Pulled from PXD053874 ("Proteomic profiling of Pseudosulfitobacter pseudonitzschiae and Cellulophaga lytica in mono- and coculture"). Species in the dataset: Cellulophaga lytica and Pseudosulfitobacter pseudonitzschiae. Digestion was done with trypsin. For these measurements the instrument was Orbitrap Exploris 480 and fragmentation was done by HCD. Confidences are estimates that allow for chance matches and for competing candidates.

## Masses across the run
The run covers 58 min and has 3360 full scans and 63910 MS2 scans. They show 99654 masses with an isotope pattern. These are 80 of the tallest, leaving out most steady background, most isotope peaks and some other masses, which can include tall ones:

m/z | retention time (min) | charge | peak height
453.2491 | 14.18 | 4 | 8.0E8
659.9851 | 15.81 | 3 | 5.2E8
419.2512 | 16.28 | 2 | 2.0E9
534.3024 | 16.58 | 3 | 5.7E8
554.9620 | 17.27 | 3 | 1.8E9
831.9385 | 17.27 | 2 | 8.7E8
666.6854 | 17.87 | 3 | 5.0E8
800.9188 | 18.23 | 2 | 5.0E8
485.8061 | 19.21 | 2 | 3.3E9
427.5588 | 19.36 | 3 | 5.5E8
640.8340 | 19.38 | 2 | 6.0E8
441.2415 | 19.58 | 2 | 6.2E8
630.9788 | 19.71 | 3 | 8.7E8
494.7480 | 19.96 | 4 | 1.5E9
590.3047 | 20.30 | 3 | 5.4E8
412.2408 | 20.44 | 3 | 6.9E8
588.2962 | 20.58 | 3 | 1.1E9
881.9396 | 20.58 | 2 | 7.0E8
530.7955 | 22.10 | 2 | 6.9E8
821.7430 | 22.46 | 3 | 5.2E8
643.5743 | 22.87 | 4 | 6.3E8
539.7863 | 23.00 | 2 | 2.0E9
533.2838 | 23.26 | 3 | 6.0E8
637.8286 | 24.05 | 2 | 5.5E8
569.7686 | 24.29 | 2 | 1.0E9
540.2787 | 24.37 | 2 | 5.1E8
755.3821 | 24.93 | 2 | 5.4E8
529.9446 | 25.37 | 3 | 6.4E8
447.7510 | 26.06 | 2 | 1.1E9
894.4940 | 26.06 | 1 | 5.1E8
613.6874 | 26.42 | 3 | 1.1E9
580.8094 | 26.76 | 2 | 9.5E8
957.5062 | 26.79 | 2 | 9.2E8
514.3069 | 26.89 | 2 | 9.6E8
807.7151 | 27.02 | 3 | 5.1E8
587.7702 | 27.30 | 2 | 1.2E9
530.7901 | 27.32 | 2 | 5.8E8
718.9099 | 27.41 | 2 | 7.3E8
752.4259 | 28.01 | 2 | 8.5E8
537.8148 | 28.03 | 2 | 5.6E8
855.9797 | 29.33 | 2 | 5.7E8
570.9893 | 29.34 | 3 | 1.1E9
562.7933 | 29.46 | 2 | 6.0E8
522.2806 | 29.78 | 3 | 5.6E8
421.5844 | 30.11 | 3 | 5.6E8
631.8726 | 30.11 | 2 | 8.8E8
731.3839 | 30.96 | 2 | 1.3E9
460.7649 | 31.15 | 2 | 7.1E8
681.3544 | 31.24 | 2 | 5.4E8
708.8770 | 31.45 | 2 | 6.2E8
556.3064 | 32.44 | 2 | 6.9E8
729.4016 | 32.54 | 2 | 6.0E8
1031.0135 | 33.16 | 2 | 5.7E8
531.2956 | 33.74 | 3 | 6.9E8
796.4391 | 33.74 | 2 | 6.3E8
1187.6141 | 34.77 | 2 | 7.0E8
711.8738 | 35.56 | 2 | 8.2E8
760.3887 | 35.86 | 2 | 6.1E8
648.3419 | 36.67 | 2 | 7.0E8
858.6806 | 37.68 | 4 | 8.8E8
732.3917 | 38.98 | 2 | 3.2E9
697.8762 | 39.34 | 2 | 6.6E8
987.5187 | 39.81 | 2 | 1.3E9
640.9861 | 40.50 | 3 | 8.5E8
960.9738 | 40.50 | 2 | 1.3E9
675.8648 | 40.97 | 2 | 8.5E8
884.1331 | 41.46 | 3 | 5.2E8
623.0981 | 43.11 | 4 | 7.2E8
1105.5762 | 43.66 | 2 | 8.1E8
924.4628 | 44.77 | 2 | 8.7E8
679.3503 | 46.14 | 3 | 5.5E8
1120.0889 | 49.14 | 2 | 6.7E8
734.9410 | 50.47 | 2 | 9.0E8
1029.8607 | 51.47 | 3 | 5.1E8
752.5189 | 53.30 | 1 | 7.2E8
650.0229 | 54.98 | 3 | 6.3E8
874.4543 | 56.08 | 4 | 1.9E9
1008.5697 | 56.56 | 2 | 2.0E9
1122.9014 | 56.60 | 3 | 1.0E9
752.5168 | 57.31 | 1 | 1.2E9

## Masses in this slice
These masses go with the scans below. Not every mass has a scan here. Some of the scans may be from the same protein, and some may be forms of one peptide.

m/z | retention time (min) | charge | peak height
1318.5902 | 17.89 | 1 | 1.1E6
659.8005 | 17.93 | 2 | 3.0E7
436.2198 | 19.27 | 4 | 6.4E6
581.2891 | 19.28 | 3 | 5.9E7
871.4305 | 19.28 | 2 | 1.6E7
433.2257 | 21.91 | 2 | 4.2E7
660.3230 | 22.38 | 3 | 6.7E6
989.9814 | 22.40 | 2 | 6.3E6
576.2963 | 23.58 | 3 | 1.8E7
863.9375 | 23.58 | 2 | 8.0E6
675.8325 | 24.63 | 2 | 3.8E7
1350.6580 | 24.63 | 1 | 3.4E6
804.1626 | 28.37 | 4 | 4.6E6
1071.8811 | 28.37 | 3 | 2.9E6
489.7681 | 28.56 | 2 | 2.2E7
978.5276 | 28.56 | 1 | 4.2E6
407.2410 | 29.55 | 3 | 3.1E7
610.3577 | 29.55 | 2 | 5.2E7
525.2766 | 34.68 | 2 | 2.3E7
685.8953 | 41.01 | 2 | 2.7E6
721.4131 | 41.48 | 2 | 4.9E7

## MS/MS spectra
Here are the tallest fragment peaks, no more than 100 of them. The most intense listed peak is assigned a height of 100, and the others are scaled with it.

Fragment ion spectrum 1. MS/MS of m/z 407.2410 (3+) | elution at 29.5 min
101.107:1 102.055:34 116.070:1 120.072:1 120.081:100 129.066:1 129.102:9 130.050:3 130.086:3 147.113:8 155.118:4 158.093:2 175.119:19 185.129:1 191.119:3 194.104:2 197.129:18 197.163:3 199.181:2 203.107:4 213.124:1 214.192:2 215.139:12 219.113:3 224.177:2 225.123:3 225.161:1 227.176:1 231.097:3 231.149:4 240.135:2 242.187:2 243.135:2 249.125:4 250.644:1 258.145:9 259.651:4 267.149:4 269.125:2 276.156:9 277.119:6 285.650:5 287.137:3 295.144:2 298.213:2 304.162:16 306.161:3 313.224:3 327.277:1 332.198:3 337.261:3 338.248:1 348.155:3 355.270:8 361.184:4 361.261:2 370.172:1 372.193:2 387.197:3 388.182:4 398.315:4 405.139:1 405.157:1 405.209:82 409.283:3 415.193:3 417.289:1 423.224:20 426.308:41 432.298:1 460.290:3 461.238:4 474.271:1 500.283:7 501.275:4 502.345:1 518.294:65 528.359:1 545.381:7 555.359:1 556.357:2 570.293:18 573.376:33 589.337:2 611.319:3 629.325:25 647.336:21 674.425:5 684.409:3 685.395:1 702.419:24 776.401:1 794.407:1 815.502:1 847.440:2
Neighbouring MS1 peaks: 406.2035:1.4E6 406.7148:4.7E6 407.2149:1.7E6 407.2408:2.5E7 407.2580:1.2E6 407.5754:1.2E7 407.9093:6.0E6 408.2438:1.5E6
Suggested sequence: KLIAFELTER (0.99)
Source protein: Aminomethyltransferase (gcvT, F0RH85)
Explained peaks:
- a1, 101.107
- imm. E, 102.055
- imm. F, 120.081
- y1-NH3, 158.093
- y1, 175.119
- internal IA, 185.129
- internal AF-CO, 191.119
- y3-H2O++, 194.104
- internal LT-H2O, 197.129
- internal LI-CO, 199.181
- y3++, 203.107
- a2, 214.192
- internal LT, 215.139
- internal AF, 219.113
- b2-H2O, 224.177
- internal EL-H2O, 225.123
- b2-NH3, 225.161
- internal LI, 227.176
- internal TE, 231.097
- b2, 242.187
- internal EL, 243.135
- internal FE-CO, 249.125
- y4-H2O++, 250.644
- y4++, 259.651
- internal FE, 277.119
- y2-NH3, 287.137
- internal LIA, 298.213
- y2, 304.162
- a3, 327.277
- internal IAF, 332.198
- b3-H2O, 337.261
- b3-NH3, 338.248
- internal AFE, 348.155
- b3, 355.270
- y3-H2O, 387.197
- y3-NH3, 388.182
- a4, 398.315
- y3, 405.209
- b4-NH3, 409.283
- b4, 426.308
- internal IAFE, 461.238
- y4-H2O, 500.283
- y4, 518.294
- a5, 545.381
- b5, 573.376
- y5-H2O, 629.325
- y5, 647.336
- a6, 674.425
- b6-H2O, 684.409
- b6-NH3, 685.395
- b6, 702.419
- y6-H2O, 776.401
- y6, 794.407
- b7, 815.502

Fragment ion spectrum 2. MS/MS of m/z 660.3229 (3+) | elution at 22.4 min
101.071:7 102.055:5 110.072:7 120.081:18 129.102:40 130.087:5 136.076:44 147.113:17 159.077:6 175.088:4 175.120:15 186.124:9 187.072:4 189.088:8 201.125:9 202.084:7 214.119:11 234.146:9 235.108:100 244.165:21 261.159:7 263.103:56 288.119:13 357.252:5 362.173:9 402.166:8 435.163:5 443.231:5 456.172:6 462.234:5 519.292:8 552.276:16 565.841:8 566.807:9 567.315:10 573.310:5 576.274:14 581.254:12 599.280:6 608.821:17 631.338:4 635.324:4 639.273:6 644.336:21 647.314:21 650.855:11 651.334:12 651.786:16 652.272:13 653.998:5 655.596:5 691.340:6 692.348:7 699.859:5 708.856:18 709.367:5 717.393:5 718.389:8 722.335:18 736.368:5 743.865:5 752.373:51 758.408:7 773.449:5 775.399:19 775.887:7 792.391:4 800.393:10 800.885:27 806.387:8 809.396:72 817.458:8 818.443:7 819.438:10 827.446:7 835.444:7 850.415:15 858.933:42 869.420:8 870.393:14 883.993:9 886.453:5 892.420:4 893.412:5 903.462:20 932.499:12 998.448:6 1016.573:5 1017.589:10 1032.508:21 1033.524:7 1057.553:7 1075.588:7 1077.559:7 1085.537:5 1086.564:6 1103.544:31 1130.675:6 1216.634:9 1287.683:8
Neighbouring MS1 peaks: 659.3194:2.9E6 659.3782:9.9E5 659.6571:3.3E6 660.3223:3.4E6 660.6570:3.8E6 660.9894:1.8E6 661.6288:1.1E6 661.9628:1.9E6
Suggested sequence: DFVNSEALAEQKANGTER (0.99)
Source protein: Aminomethyltransferase (gcvT, F0RH85)
Explained peaks:
- imm. Q, 101.071
- imm. E, 102.055
- imm. F, 120.081
- internal GT, 159.077
- y1, 175.120
- internal VN-CO, 186.124
- internal NS, 202.084
- internal VN, 214.119
- a2, 235.108
- b2, 263.103
- internal SEA, 288.119
- b3, 362.173
- internal NSEA, 402.166
- y8-H2O++, 443.231
- y4, 462.234
- y10++, 552.276
- y5, 576.274
- y11++, 608.821
- y12-H2O++, 635.324
- y12++, 644.336
- y6, 647.314
- y13-H2O++, 699.859
- y13++, 708.856
- y14-NH3++, 743.865
- y14++, 752.373
- y7, 775.399
- y15-H2O++, 800.393
- y15-NH3++, 800.885
- y15++, 809.396
- y16-NH3++, 850.415
- y16++, 858.933
- y8-NH3, 886.453
- y8, 903.462
- y9, 1032.508
- y10-H2O, 1085.537
- y10, 1103.544
- y11, 1216.634
- y12, 1287.683

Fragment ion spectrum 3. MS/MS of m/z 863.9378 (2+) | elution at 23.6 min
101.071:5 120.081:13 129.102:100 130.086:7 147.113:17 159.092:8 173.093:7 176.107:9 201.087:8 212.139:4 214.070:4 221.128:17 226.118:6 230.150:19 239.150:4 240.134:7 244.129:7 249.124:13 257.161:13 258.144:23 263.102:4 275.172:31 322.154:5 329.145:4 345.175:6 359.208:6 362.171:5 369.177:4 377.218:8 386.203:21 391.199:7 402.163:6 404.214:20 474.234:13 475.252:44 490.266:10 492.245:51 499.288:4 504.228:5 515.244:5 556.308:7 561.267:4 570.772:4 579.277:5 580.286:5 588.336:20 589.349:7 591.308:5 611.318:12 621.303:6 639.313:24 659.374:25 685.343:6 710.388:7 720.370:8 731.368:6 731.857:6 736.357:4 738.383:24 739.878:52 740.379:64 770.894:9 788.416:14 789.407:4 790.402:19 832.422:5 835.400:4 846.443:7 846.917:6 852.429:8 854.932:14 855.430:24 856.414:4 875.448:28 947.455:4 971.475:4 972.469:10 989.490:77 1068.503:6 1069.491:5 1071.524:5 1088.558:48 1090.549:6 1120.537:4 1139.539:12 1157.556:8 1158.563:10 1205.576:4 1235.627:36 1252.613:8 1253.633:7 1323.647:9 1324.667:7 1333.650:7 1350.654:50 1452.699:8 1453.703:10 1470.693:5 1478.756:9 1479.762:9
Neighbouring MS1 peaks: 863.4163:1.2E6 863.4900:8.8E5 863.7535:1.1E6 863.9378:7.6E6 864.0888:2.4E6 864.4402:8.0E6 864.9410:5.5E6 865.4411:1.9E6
Suggested sequence: FTKDFVNSEALAEQK (0.99)
Source protein: Aminomethyltransferase (gcvT, F0RH85)
Explained peaks:
- imm. Q, 101.071
- imm. F, 120.081
- y1-H2O, 129.102
- y1-NH3, 130.086
- y1, 147.113
- internal EA-CO, 173.093
- internal EA, 201.087
- internal TK-H2O, 212.139
- a2, 221.128
- internal TK, 230.150
- internal KD, 244.129
- b2, 249.124
- y2-H2O, 257.161
- y2-NH3, 258.144
- internal DF, 263.102
- y2, 275.172
- internal AEQ, 329.145
- internal TKD, 345.175
- b3-H2O, 359.208
- internal DFV, 362.171
- b3, 377.218
- y3-H2O, 386.203
- internal KDF, 391.199
- internal NSEA, 402.163
- y3, 404.214
- b4-H2O, 474.234
- y4, 475.252
- internal KDFV, 490.266
- b4, 492.245
- b10-H2O++, 561.267
- y5, 588.336
- a5, 611.318
- b5-H2O, 621.303
- b5, 639.313
- y6, 659.374
- a6, 710.388
- b6-H2O, 720.370
- y13-NH3++, 731.368
- b6, 738.383
- y13++, 739.878
- y13++ isotope, 740.379
- y7, 788.416
- y14++, 790.402
- b7-NH3, 835.400
- b7, 852.429
- prec-H2O++, 854.932
- prec-NH3++, 855.430
- y8, 875.448
- y9-H2O, 971.475
- y9-NH3, 972.469
- y9, 989.490
- b9, 1068.503
- y10-NH3, 1071.524
- y10, 1088.558
- b10, 1139.539
- y11, 1235.627
- b11, 1252.613
- b12, 1323.647
- y12, 1350.654
- b13, 1452.699
- b13 isotope, 1453.703
- y13, 1478.756
- y13 isotope, 1479.762
Apparently also in the isolation window: WYNKYHNLPSGAPNNFEGPGPTK [z=3] - y5 499.288, y6 556.308, y8 832.422, y11 1157.556

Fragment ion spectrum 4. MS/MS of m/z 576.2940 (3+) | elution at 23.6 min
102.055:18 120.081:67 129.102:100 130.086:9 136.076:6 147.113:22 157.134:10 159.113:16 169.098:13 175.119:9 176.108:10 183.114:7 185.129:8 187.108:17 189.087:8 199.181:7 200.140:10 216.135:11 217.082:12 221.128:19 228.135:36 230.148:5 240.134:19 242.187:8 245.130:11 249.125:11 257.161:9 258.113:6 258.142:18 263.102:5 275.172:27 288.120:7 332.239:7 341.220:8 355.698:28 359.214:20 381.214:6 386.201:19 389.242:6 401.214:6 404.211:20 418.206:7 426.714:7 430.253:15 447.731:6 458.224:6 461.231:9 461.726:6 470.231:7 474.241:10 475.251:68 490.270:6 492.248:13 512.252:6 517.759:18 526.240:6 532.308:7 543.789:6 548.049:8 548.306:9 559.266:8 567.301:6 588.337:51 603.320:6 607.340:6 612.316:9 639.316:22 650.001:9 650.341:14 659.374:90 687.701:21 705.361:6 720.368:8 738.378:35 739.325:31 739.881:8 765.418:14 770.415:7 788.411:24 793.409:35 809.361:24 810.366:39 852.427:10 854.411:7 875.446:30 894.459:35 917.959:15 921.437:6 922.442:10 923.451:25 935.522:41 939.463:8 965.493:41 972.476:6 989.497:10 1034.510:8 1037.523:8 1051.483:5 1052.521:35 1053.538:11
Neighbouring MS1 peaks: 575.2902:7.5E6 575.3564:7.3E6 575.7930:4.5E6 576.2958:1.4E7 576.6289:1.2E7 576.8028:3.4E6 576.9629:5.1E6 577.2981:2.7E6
Same neutral mass as scan 3, at another charge and at about the same time. Shared peaks include scan 3's y3, y4, y5, y6, y7, y8, y9 and y13++.
Suggested sequence: FTKDFVNSEALAEQK (0.99)
Source protein: Aminomethyltransferase (gcvT, F0RH85)
Explained peaks:
- imm. E, 102.055
- imm. F, 120.081
- y1-H2O, 129.102
- y1-NH3, 130.086
- y1, 147.113
- internal AL-CO, 157.134
- internal AL, 185.129
- internal SE-CO, 189.087
- internal SE, 217.082
- a2, 221.128
- b2, 249.125
- y2-H2O, 257.161
- y2-NH3, 258.142
- internal DF, 263.102
- y2, 275.172
- internal SEA, 288.120
- b3-H2O, 359.214
- y3-H2O, 386.201
- y3, 404.211
- b7-NH3++, 418.206
- b7++, 426.714
- y4-NH3, 458.224
- b8-H2O++, 461.231
- b8-NH3++, 461.726
- b8++, 470.231
- b4-H2O, 474.241
- y4, 475.251
- internal KDFV, 490.270
- b4, 492.248
- b9-NH3++, 526.240
- y5, 588.337
- b5, 639.316
- y6, 659.374
- b6-H2O, 720.368
- b6, 738.378
- y13++, 739.881
- y7-H2O, 770.415
- y7, 788.411
- b7, 852.427
- y8, 875.446
- b8-H2O, 921.437
- b8-NH3, 922.442
- b8, 939.463
- y9-NH3, 972.476
- y9, 989.497
- b9-NH3, 1051.483

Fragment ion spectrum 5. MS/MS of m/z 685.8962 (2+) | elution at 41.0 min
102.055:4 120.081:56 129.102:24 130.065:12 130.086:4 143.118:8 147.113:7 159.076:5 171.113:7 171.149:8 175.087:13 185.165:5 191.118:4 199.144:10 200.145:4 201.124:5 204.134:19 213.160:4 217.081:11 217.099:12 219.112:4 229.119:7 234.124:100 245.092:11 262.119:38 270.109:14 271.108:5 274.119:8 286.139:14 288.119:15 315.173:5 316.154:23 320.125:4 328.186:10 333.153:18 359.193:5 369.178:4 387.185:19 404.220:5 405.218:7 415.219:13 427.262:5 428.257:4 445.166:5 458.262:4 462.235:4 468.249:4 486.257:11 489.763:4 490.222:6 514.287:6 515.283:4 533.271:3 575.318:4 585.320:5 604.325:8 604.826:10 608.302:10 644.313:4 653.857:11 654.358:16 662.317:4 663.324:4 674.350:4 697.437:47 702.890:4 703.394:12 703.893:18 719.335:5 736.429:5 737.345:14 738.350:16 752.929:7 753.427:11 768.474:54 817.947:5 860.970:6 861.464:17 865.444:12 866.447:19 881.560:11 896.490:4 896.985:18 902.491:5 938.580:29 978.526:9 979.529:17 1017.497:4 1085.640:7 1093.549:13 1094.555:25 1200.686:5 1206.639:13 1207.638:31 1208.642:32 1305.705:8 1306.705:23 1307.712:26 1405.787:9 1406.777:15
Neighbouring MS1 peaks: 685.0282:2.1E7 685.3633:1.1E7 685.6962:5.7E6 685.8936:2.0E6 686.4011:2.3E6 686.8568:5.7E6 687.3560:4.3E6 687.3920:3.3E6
Suggested sequence: GLDFGIAPIGLAAR (0.85)
Source protein: Aminomethyltransferase (gcvT, F0RH85)
Explained peaks:
- imm. F, 120.081
- a2, 143.118
- b2, 171.113
- b3, 286.139
- b7, 674.350
- y7, 697.437
- y8, 768.474
- y9, 881.560
- y10, 938.580
- y11, 1085.640
- y12, 1200.686

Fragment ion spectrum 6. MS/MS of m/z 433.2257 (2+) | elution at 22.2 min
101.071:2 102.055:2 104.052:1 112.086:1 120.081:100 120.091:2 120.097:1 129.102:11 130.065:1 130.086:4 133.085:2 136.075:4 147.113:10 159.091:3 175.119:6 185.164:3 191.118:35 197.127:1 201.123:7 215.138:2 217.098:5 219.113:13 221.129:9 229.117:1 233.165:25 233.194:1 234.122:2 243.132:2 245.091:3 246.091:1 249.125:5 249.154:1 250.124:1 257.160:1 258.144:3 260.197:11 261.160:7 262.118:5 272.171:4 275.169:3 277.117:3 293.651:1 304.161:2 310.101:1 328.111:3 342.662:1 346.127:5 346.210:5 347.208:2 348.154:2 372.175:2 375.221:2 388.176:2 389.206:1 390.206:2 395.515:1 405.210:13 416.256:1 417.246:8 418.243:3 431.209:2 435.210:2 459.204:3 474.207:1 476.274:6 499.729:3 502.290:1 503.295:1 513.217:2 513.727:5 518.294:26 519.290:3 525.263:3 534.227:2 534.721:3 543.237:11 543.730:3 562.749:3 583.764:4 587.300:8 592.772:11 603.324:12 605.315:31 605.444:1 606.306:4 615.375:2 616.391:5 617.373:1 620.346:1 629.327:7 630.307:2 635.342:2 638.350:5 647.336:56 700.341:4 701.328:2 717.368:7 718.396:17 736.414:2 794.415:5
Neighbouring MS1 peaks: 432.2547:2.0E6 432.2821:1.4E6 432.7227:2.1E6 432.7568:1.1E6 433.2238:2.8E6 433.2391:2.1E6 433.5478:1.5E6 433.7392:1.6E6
Compared with scan 1, the neutral mass is about 354.26 Da lighter. Shared peaks include scan 1's y1, y2, y3, y4 and y5. Shifted by that mass: scan 1's b5 to 219.113 (b2 here), b6 to 348.154 (b3 here).
Suggested sequence: AFELTER (0.99)
Source protein: Aminomethyltransferase (gcvT, F0RH85)
Explained peaks:
- imm. E, 102.055
- imm. R-NH3, 112.086
- imm. F, 120.081
- y1, 175.119
- a2, 191.118
- internal LT-H2O, 197.127
- internal LT, 215.138
- b2, 219.113
- internal EL, 243.132
- internal FE-CO, 249.125
- internal FE, 277.117
- y2, 304.161
- b3, 348.154
- y3, 405.210
- y4, 518.294
- y5-H2O, 629.327
- y5-NH3, 630.307
- y5, 647.336

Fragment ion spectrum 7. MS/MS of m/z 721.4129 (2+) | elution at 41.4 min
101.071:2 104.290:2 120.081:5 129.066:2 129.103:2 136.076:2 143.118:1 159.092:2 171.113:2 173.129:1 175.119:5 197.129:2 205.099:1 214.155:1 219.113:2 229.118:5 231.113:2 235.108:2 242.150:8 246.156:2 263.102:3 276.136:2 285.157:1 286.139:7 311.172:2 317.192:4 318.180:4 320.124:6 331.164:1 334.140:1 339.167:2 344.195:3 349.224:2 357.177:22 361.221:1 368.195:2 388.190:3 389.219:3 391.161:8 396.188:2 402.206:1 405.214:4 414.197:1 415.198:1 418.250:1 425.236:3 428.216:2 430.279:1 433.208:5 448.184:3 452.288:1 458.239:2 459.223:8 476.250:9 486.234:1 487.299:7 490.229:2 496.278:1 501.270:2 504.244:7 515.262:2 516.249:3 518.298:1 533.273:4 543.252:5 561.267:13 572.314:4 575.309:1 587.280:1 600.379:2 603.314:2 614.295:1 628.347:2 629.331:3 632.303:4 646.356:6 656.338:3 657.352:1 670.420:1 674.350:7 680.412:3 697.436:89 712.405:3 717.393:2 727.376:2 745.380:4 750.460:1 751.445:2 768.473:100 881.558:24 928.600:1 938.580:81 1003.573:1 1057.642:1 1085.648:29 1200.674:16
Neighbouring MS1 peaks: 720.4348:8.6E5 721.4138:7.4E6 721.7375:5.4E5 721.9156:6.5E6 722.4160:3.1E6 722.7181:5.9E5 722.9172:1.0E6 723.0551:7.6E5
Compared with scan 5, the neutral mass is about 71.03 Da heavier. Recurring here: scan 5's y7, y8, y9, y10, y11 and y12. Moved by the same mass: scan 5's b2 to 242.150 (b3 here), b3 to 357.177 (b4 here).
Suggested sequence: AGLDFGIAPIGLAAR (0.99)
Source protein: Aminomethyltransferase (gcvT, F0RH85)
Explained peaks:
- a2, 101.071
- imm. F, 120.081
- b2, 129.066
- internal GL-CO, 143.118
- internal GL, 171.113
- y1, 175.119
- internal FG, 205.099
- a3, 214.155
- internal LD, 229.118
- internal DF-CO, 235.108
- b3, 242.150
- y2, 246.156
- internal DF, 263.102
- internal GLD, 286.139
- y3, 317.192
- internal FGI, 318.180
- internal DFG, 320.124
- b4-H2O, 339.167
- y7++, 349.224
- b4, 357.177
- internal FGIA, 389.219
- y4, 430.279
- internal GLDF, 433.208
- internal PIGLA, 452.288
- a5, 476.250
- b5-H2O, 486.234
- y5, 487.299
- b5, 504.244
- a6, 533.273
- b6-H2O, 543.252
- b6, 561.267
- y6, 600.379
- a7, 646.356
- b7-H2O, 656.338
- b7, 674.350
- y7-NH3, 680.412
- y7, 697.436
- prec-H2O++, 712.405
- b8-H2O, 727.376
- y8-NH3, 751.445
- y8, 768.473
- y9, 881.558
- y10, 938.580
- y11, 1085.648
- y12, 1200.674

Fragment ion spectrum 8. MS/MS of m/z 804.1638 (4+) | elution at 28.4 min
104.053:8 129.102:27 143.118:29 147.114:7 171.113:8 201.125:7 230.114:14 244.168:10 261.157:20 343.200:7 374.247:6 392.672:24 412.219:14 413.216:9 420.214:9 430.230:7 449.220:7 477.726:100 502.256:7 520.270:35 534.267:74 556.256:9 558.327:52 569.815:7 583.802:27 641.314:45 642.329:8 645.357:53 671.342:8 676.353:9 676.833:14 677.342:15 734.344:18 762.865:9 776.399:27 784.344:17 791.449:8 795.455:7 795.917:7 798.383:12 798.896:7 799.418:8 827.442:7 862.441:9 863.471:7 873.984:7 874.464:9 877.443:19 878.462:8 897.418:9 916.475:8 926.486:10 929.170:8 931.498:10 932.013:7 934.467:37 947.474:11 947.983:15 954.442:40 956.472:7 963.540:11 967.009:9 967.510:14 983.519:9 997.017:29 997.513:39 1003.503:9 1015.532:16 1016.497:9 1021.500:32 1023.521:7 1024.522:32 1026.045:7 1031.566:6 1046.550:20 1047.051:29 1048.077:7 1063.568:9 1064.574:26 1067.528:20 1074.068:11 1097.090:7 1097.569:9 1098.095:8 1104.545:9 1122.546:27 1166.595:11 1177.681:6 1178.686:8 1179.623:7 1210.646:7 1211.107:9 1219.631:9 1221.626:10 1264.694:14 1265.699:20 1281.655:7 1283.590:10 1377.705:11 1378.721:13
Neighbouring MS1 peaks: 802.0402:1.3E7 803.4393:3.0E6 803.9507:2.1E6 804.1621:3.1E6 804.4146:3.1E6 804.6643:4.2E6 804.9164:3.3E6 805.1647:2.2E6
Suggested sequence: GIPRHDYDIVDADGAKIGVVTSGTMSPSLNK (0.99)
Source protein: Aminomethyltransferase (gcvT, F0RH85)
Explained peaks:
- imm. M, 104.053
- y1-H2O, 129.102
- a2, 143.118
- y1, 147.114
- b2, 171.113
- internal VT, 201.125
- y2, 261.157
- internal PSLN, 412.219
- b7++, 420.214
- b8++, 477.726
- y10-H2O++, 502.256
- b9++, 534.267
- y5, 558.327
- b10++, 583.802
- b11++, 641.314
- y6, 645.357
- b6, 676.353
- b12++, 676.833
- b13++, 734.344
- b14++, 762.865
- y7, 776.399
- internal PRHDYD, 784.344
- b15++, 798.383
- y18++, 873.984
- y8, 877.443
- y19++, 931.498
- y9, 934.467
- b18++, 947.474
- b18++ isotope, 947.983
- b8, 954.442
- y20++, 967.009
- y20++ isotope, 967.510
- b19++, 997.017
- b19++ isotope, 997.513
- y10-H2O, 1003.503
- y21-H2O++, 1015.532
- y10, 1021.500
- y21++, 1024.522
- b20++, 1046.550
- b20++ isotope, 1047.051
- b9, 1067.528
- y22++, 1074.068
- b21++, 1097.090
- y11-H2O, 1104.545
- y11, 1122.546
- b10, 1166.595
- b24-NH3++, 1211.107
- b24++, 1219.631
- y12, 1221.626
- y14, 1377.705

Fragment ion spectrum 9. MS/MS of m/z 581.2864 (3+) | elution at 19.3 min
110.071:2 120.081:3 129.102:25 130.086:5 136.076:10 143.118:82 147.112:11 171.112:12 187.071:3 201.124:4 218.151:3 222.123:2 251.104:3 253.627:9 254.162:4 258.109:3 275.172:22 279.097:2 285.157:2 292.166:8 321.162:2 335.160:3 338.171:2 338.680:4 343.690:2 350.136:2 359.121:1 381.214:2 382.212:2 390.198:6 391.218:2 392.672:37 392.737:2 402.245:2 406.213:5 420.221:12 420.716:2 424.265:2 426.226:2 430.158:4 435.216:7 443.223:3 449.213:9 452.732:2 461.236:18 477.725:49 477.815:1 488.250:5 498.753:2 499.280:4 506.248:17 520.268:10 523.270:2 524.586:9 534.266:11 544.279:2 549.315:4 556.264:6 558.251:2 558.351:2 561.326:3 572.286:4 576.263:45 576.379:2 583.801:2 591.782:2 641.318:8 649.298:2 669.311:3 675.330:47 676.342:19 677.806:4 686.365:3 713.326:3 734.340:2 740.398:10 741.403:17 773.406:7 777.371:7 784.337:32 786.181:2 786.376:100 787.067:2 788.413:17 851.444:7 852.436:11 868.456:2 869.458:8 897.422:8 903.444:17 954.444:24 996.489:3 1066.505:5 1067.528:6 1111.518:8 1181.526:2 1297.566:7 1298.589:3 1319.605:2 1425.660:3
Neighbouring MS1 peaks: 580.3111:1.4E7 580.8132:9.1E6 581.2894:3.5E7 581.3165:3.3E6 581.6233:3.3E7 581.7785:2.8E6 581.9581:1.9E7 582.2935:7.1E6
Compared with scan 8, the neutral mass is about 1471.79 Da lighter. Shared peaks include scan 8's b8, b8++, b9, b9++, b10++, b11++, b13++ and y1. Shifted by that mass, divided by the ion's charge: that scan's y22++ to 338.171 (y7++ here).
Suggested sequence: GIPRHDYDIVDADGAK (0.90)
Source protein: Aminomethyltransferase (gcvT, F0RH85)
Explained peaks:
- imm. H, 110.071
- y1-H2O, 129.102
- y1-NH3, 130.086
- imm. Y, 136.076
- a2, 143.118
- y1, 147.112
- b2, 171.112
- y2-NH3, 201.124
- y2, 218.151
- internal DY-CO, 251.104
- internal PR, 254.162
- y3, 275.172
- internal DY, 279.097
- y7++, 338.171
- b6++, 338.680
- internal DADG, 359.121
- y4, 390.198
- internal PRH, 391.218
- b4, 424.265
- y5-H2O, 443.223
- y5, 461.236
- b8++, 477.725
- internal PRHD, 506.248
- y14+++, 524.586
- b9++, 534.266
- y6-H2O, 558.251
- b5, 561.326
- y6, 576.263
- b10++, 583.801
- b11++, 641.318
- internal PRHDY, 669.311
- y7, 675.330
- b13++, 734.340
- y14-H2O++, 777.371
- internal PRHDYD, 784.337
- y14++, 786.376
- y8, 788.413
- y9, 903.444
- b8, 954.444
- y10, 1066.505
- b9, 1067.528
- y11, 1181.526
Apparently also in the isolation window: ADAMSHFGVAR [z=2] - b2 187.071, b3 258.109, y4 402.245, y5 549.315, y7 773.406

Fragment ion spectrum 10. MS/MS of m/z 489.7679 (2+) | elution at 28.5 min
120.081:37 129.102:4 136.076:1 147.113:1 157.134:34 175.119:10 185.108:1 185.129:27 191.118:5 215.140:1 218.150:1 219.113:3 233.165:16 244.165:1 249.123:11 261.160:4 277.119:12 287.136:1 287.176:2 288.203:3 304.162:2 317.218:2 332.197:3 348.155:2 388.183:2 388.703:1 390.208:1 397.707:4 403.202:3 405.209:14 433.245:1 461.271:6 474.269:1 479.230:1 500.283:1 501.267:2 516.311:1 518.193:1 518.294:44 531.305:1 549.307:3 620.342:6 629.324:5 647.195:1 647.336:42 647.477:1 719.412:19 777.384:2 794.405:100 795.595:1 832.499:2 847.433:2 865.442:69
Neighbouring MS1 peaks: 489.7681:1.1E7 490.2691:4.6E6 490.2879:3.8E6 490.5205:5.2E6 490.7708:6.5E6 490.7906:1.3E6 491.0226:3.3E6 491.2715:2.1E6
Compared with scan 6, the neutral mass is about 113.08 Da heavier. Recurring here: scan 6's y1, y2, y3, y4 and y5. Shifted by that mass: that scan's b2 to 332.197 (b3 here).
Suggested sequence: IAFELTER (0.99)
Source protein: Aminomethyltransferase (gcvT, F0RH85)
Explained peaks:
- imm. F, 120.081
- a2, 157.134
- y1, 175.119
- b2, 185.129
- internal AF-CO, 191.118
- internal LT, 215.140
- internal AF, 219.113
- internal FE-CO, 249.123
- internal FE, 277.119
- y2-NH3, 287.136
- y2, 304.162
- b3, 332.197
- internal AFE, 348.155
- y3-NH3, 388.183
- y6-H2O++, 388.703
- y6++, 397.707
- y3, 405.209
- y4-H2O, 500.283
- y4-NH3, 501.267
- y4, 518.294
- y5-H2O, 629.324
- y5, 647.336
- y6-NH3, 777.384
- y6, 794.405
- y7-H2O, 847.433
- y7, 865.442

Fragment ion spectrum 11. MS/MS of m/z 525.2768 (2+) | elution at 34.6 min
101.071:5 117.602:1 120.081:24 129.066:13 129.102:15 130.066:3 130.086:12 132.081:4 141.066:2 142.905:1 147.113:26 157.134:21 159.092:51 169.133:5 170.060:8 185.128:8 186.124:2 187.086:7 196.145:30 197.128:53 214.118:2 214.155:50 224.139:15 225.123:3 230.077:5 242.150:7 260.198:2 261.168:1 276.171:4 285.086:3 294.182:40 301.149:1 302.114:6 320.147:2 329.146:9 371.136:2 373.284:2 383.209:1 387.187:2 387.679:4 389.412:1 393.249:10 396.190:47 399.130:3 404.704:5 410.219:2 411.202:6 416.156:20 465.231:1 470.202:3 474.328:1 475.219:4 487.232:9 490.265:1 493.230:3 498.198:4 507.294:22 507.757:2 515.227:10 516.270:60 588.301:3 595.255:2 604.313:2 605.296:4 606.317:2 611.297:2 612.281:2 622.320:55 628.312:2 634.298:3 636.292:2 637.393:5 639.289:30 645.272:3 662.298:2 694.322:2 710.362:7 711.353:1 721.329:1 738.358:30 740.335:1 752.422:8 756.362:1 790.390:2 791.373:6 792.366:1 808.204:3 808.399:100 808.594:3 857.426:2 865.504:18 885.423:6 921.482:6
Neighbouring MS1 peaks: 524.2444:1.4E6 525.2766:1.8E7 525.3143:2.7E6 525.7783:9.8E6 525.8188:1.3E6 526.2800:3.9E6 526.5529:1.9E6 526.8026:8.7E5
Suggested sequence: QIWDNVFK (0.99)
Source protein: Aminomethyltransferase (gcvT, F0RH85)
Explained peaks:
- a1, 101.071
- imm. F, 120.081
- y1-H2O, 129.102
- y1-NH3, 130.086
- y1, 147.113
- imm. W, 159.092
- internal NV-CO, 186.124
- internal NV, 214.118
- a2, 214.155
- b2-H2O, 224.139
- b2-NH3, 225.123
- internal DN, 230.077
- b2, 242.150
- y2-H2O, 276.171
- y2, 294.182
- internal WD, 302.114
- internal DNV, 329.146
- y3, 393.249
- y6-NH3++, 396.190
- y6++, 404.704
- b3-H2O, 410.219
- b3-NH3, 411.202
- internal WDN, 416.156
- y4-NH3, 490.265
- y4, 507.294
- internal WDNV, 515.227
- prec-H2O++, 516.270
- y5-H2O, 604.313
- y5-NH3, 605.296
- y5, 622.320
- b5-H2O, 639.289
- b6-H2O, 738.358
- b6, 756.362
- y6-H2O, 790.390
- y6-NH3, 791.373
- y6, 808.399
- b7-H2O, 885.423
- y7, 921.482

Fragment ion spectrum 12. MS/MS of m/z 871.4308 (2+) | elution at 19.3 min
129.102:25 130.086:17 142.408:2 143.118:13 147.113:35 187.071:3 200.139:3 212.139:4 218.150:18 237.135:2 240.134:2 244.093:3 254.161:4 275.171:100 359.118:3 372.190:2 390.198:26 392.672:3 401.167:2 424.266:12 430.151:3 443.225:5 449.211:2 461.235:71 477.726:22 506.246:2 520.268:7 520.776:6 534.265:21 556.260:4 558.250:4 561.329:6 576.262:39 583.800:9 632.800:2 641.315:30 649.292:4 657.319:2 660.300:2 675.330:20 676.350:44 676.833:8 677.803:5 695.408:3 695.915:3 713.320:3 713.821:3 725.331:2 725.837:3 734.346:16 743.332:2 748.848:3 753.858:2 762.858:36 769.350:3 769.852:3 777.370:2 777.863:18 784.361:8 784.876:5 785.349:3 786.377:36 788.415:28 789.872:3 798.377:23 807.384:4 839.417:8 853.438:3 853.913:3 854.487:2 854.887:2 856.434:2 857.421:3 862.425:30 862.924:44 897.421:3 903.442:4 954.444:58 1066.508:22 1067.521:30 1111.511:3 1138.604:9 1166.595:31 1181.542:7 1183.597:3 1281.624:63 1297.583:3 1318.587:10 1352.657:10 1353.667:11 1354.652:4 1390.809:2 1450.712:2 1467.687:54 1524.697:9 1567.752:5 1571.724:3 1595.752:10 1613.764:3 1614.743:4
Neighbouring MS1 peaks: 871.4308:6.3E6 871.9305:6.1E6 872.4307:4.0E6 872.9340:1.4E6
The same neutral mass as scan 9, at another charge and at about the same time. The peaks in common include that scan's y5, y6, y7, y8, y9, y10, y11 and y14++.
Suggested sequence: GIPRHDYDIVDADGAK (0.99)
Source protein: Aminomethyltransferase (gcvT, F0RH85)
Explained peaks:
- y1-H2O, 129.102
- y1-NH3, 130.086
- a2, 143.118
- y1, 147.113
- internal DA, 187.071
- y2-H2O, 200.139
- y2, 218.150
- internal ADG, 244.093
- internal PR, 254.161
- y3, 275.171
- internal DADG, 359.118
- y4-H2O, 372.190
- y4, 390.198
- internal VDAD, 401.167
- b4, 424.266
- y5-H2O, 443.225
- y5, 461.235
- b8++, 477.726
- internal PRHD, 506.246
- b9++, 534.265
- y6-H2O, 558.250
- b5, 561.329
- y6, 576.262
- b10++, 583.800
- b11-NH3++, 632.800
- b11++, 641.315
- y7-H2O, 657.319
- y7, 675.330
- b6, 676.350
- b12++, 676.833
- b13-NH3++, 725.837
- b13++, 734.346
- b14-H2O++, 753.858
- b14++, 762.858
- y14-H2O++, 777.370
- y14-NH3++, 777.863
- y14++, 786.377
- y8, 788.415
- b15++, 798.377
- b7, 839.417
- prec-H2O++, 862.425
- prec-H2O++ isotope, 862.924
- y9, 903.442
- b8, 954.444
- y10, 1066.508
- b9, 1067.521
- a10, 1138.604
- b10, 1166.595
- y11, 1181.542
- b11, 1281.624
- y12, 1318.587
- b12, 1352.657
- b12 isotope, 1353.667
- b13, 1467.687
- b14, 1524.697
- a15, 1567.752
- b15, 1595.752

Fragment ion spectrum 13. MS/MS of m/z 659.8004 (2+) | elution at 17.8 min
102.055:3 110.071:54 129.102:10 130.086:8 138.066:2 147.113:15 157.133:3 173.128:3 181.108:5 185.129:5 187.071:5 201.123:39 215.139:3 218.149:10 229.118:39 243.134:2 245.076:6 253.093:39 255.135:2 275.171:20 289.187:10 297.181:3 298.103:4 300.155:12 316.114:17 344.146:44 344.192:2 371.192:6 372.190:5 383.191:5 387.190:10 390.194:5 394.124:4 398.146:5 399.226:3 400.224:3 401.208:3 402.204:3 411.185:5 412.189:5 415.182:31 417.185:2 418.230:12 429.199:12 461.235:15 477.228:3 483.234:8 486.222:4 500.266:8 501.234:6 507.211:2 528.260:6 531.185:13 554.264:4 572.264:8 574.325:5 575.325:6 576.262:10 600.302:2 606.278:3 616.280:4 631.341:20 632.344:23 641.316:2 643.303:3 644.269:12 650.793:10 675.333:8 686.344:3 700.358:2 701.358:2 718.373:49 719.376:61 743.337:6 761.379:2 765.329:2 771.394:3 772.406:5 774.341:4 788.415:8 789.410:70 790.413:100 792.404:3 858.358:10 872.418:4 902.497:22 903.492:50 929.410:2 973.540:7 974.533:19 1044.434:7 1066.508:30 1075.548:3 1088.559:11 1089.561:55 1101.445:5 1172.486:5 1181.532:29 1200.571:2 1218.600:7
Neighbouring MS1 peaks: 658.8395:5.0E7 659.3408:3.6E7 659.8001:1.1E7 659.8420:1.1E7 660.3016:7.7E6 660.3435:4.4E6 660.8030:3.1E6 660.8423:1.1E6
Against scan 9, the neutral mass is about 423.25 Da lighter. Shared peaks include that scan's y3, y4, y5, y6, y7, y8, y10 and y11. Shifted by that mass: scan 9's b8 to 531.185 (b4 here), b9 to 644.269 (b5 here).
Suggested sequence: HDYDIVDADGAK (0.99)
Source protein: Aminomethyltransferase (gcvT, F0RH85)
Explained peaks:
- imm. H, 110.071
- y1-H2O, 129.102
- y1-NH3, 130.086
- y1, 147.113
- y2-NH3, 201.123
- y2, 218.149
- b2, 253.093
- y3, 275.171
- y4-H2O, 372.190
- y4, 390.194
- internal DYD, 394.124
- b3-H2O, 398.146
- internal IVDA, 399.226
- y5, 461.235
- internal DYDI, 507.211
- b4, 531.185
- y6, 576.262
- b5, 644.269
- prec-H2O++, 650.793
- y7, 675.333
- b6, 743.337
- y8-NH3, 771.394
- y8, 788.415
- b7, 858.358
- b8, 929.410
- b9, 1044.434
- y10, 1066.508
- b10, 1101.445
- b11, 1172.486
- y11, 1181.532
Apparently also in the isolation window: VEDALASGGVEAAK [z=2] - b2 229.118, y3 289.187, b3 344.146, b4 415.182, y4 418.230, y7 631.341, y8 718.373, y9 789.410, y10 902.497, y12 1088.559

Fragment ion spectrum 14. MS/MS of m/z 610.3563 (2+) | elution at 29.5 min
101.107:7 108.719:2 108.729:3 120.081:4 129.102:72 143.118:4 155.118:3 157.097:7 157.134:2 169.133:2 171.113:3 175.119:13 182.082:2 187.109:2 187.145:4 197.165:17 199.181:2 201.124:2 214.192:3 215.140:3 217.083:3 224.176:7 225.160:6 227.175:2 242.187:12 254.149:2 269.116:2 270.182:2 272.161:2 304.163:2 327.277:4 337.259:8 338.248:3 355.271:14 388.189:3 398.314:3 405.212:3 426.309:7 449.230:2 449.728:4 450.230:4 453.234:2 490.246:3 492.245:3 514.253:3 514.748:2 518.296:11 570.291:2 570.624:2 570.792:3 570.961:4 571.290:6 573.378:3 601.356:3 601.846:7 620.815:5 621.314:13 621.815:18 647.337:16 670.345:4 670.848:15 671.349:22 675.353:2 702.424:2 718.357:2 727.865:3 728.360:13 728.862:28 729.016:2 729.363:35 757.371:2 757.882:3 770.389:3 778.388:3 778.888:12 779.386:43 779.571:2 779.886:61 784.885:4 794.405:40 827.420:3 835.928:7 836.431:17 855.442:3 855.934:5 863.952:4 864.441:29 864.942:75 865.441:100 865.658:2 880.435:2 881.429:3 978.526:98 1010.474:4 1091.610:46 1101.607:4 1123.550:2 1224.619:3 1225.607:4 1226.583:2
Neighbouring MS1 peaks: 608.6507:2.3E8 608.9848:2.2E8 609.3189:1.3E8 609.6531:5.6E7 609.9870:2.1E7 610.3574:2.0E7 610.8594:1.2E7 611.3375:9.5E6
Same neutral mass as scan 1, in a different charge state and at about the same time. The peaks in common include scan 1's b5, b6, y1, y2, y3, y4, y5 and y6.
Suggested sequence: KLIAFELTER (0.99)
Source protein: Aminomethyltransferase (gcvT, F0RH85)
Explained peaks:
- a1, 101.107
- imm. F, 120.081
- y1, 175.119
- a2, 214.192
- b2-H2O, 224.176
- b2-NH3, 225.160
- b2, 242.187
- y2, 304.163
- a3, 327.277
- b3-H2O, 337.259
- b3-NH3, 338.248
- b3, 355.271
- a4, 398.314
- y3, 405.212
- b4, 426.309
- y4, 518.296
- b5, 573.378
- prec-H2O++, 601.356
- prec-NH3++, 601.846
- y5, 647.337
- b6, 702.424
- y6, 794.405
- y7, 865.441
- y8, 978.526
- y9, 1091.610

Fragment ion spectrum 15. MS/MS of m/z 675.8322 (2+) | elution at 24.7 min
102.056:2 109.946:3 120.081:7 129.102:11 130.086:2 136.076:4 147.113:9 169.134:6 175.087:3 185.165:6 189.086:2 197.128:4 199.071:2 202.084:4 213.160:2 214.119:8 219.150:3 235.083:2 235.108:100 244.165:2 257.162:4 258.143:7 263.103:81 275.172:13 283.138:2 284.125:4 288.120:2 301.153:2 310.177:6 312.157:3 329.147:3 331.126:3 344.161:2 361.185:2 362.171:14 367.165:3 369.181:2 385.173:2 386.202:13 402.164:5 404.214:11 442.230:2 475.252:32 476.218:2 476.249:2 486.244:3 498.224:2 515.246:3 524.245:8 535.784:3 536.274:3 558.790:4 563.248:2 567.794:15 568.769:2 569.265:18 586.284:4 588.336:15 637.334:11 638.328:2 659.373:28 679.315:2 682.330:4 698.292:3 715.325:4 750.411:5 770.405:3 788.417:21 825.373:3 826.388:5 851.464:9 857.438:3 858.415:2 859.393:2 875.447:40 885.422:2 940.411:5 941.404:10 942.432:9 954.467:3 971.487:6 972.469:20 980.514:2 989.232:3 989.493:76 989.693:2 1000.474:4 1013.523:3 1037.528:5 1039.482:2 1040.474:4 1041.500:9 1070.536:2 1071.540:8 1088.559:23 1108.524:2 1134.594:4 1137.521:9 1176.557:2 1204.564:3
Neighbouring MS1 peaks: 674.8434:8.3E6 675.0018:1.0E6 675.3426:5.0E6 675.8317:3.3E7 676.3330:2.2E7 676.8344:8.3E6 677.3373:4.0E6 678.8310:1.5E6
Against scan 4, the neutral mass is about 376.21 Da lighter. The peaks in common include that scan's y2, y3, y4, y5, y6, y7, y8 and y9. Shifted by that mass: that scan's b5 to 263.103 (b2 here), b6 to 362.171 (b3 here), b7 to 476.218 (b4 here), b8 to 563.248 (b5 here).
Suggested sequence: DFVNSEALAEQK (0.99)
Source protein: Aminomethyltransferase (gcvT, F0RH85)
Explained peaks:
- imm. E, 102.056
- imm. F, 120.081
- y1-H2O, 129.102
- y1-NH3, 130.086
- y1, 147.113
- internal NS, 202.084
- internal VN, 214.119
- a2, 235.108
- y2-H2O, 257.162
- y2-NH3, 258.143
- b2, 263.103
- y2, 275.172
- internal VNS-H2O, 283.138
- internal SEA, 288.120
- internal VNS, 301.153
- internal AEQ, 329.147
- internal NSE, 331.126
- b3-H2O, 344.161
- internal FVN, 361.185
- b3, 362.171
- y3-H2O, 386.202
- internal NSEA, 402.164
- y3, 404.214
- internal LAEQ, 442.230
- y4, 475.252
- b4, 476.218
- y9-H2O++, 486.244
- y10-H2O++, 535.784
- y10-NH3++, 536.274
- b5, 563.248
- y5, 588.336
- y6, 659.373
- y7-H2O, 770.405
- y7, 788.417
- y8-H2O, 857.438
- b8-NH3, 859.393
- y8, 875.447
- y9-H2O, 971.487
- y9-NH3, 972.469
- y9, 989.493
- y10-NH3, 1071.540
- y10, 1088.559

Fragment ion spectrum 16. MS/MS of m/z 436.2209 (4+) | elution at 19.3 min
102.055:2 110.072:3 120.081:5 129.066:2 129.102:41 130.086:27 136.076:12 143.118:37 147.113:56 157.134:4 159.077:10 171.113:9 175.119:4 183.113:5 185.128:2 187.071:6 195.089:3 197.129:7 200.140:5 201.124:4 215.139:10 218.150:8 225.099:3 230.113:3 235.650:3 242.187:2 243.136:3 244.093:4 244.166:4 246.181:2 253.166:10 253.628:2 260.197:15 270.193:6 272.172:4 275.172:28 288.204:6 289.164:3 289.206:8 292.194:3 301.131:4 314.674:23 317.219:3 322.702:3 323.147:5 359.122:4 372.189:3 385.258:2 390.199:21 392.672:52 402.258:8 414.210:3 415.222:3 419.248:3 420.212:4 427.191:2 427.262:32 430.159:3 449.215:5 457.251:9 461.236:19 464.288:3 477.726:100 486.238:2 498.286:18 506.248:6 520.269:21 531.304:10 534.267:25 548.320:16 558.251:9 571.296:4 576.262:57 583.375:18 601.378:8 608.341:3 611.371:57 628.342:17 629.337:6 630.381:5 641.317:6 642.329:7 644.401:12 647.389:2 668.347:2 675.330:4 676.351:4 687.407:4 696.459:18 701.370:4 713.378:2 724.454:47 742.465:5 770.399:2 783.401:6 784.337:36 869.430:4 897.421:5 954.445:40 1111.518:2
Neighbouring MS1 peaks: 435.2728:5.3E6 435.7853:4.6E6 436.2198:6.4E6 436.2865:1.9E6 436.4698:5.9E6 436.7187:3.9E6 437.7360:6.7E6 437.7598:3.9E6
Same neutral mass as scan 12, in a different charge state and at about the same time. Shared peaks include that scan's b11++, y1, y2, y3, y4, y5, y6 and y7.
Suggested sequence: GIPRHDYDIVDADGAK (0.99)
Source protein: Aminomethyltransferase (gcvT, F0RH85)
Explained peaks:
- imm. H, 110.072
- internal GA, 129.066
- y1-H2O, 129.102
- y1-NH3, 130.086
- imm. Y, 136.076
- a2, 143.118
- y1, 147.113
- internal DA-CO, 159.077
- b2, 171.113
- internal DA, 187.071
- y2-H2O, 200.140
- y2-NH3, 201.124
- y2, 218.150
- internal ADG, 244.093
- y3, 275.172
- internal DADG, 359.122
- y4-H2O, 372.189
- y4, 390.199
- b7++, 420.212
- y5, 461.236
- b8++, 477.726
- internal PRHD, 506.248
- b9++, 534.267
- y6-H2O, 558.251
- y6, 576.262
- b11++, 641.317
- y7, 675.330
- b6, 676.351
- y8-H2O, 770.399
- internal PRHDYD, 784.337
- b8, 954.445

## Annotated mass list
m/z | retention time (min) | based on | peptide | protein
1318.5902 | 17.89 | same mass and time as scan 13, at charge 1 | HDYDIVDADGAK | gcvT
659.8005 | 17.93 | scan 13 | HDYDIVDADGAK | gcvT
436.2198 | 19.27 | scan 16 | GIPRHDYDIVDADGAK | gcvT
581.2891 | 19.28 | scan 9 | GIPRHDYDIVDADGAK | gcvT
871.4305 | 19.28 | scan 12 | GIPRHDYDIVDADGAK | gcvT
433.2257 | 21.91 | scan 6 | AFELTER | gcvT
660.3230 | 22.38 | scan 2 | DFVNSEALAEQKANGTER | gcvT
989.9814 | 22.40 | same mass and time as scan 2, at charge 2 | DFVNSEALAEQKANGTER | gcvT
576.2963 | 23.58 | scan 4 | FTKDFVNSEALAEQK | gcvT
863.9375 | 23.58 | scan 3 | FTKDFVNSEALAEQK | gcvT
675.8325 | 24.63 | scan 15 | DFVNSEALAEQK | gcvT
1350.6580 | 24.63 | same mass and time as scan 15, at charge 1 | DFVNSEALAEQK | gcvT
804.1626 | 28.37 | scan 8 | GIPRHDYDIVDADGAKIGVVTSGTMSPSLNK | gcvT
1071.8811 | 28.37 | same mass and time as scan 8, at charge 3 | GIPRHDYDIVDADGAKIGVVTSGTMSPSLNK | gcvT
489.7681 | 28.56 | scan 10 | IAFELTER | gcvT
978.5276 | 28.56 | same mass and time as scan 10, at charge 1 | IAFELTER | gcvT
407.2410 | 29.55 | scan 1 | KLIAFELTER | gcvT
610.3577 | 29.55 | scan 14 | KLIAFELTER | gcvT
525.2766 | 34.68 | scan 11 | QIWDNVFK | gcvT
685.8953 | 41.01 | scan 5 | GLDFGIAPIGLAAR | gcvT
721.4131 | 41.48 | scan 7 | AGLDFGIAPIGLAAR | gcvT

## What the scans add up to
- Scans 1, 2, 3, 4, 5, 6, 7, 8, 9, 10, 11, 12, 13, 14, 15 and 16: 12 peptides of Aminomethyltransferase (gcvT, F0RH85). These scans cover residues 206-228 and 261-322 of its 361 residues.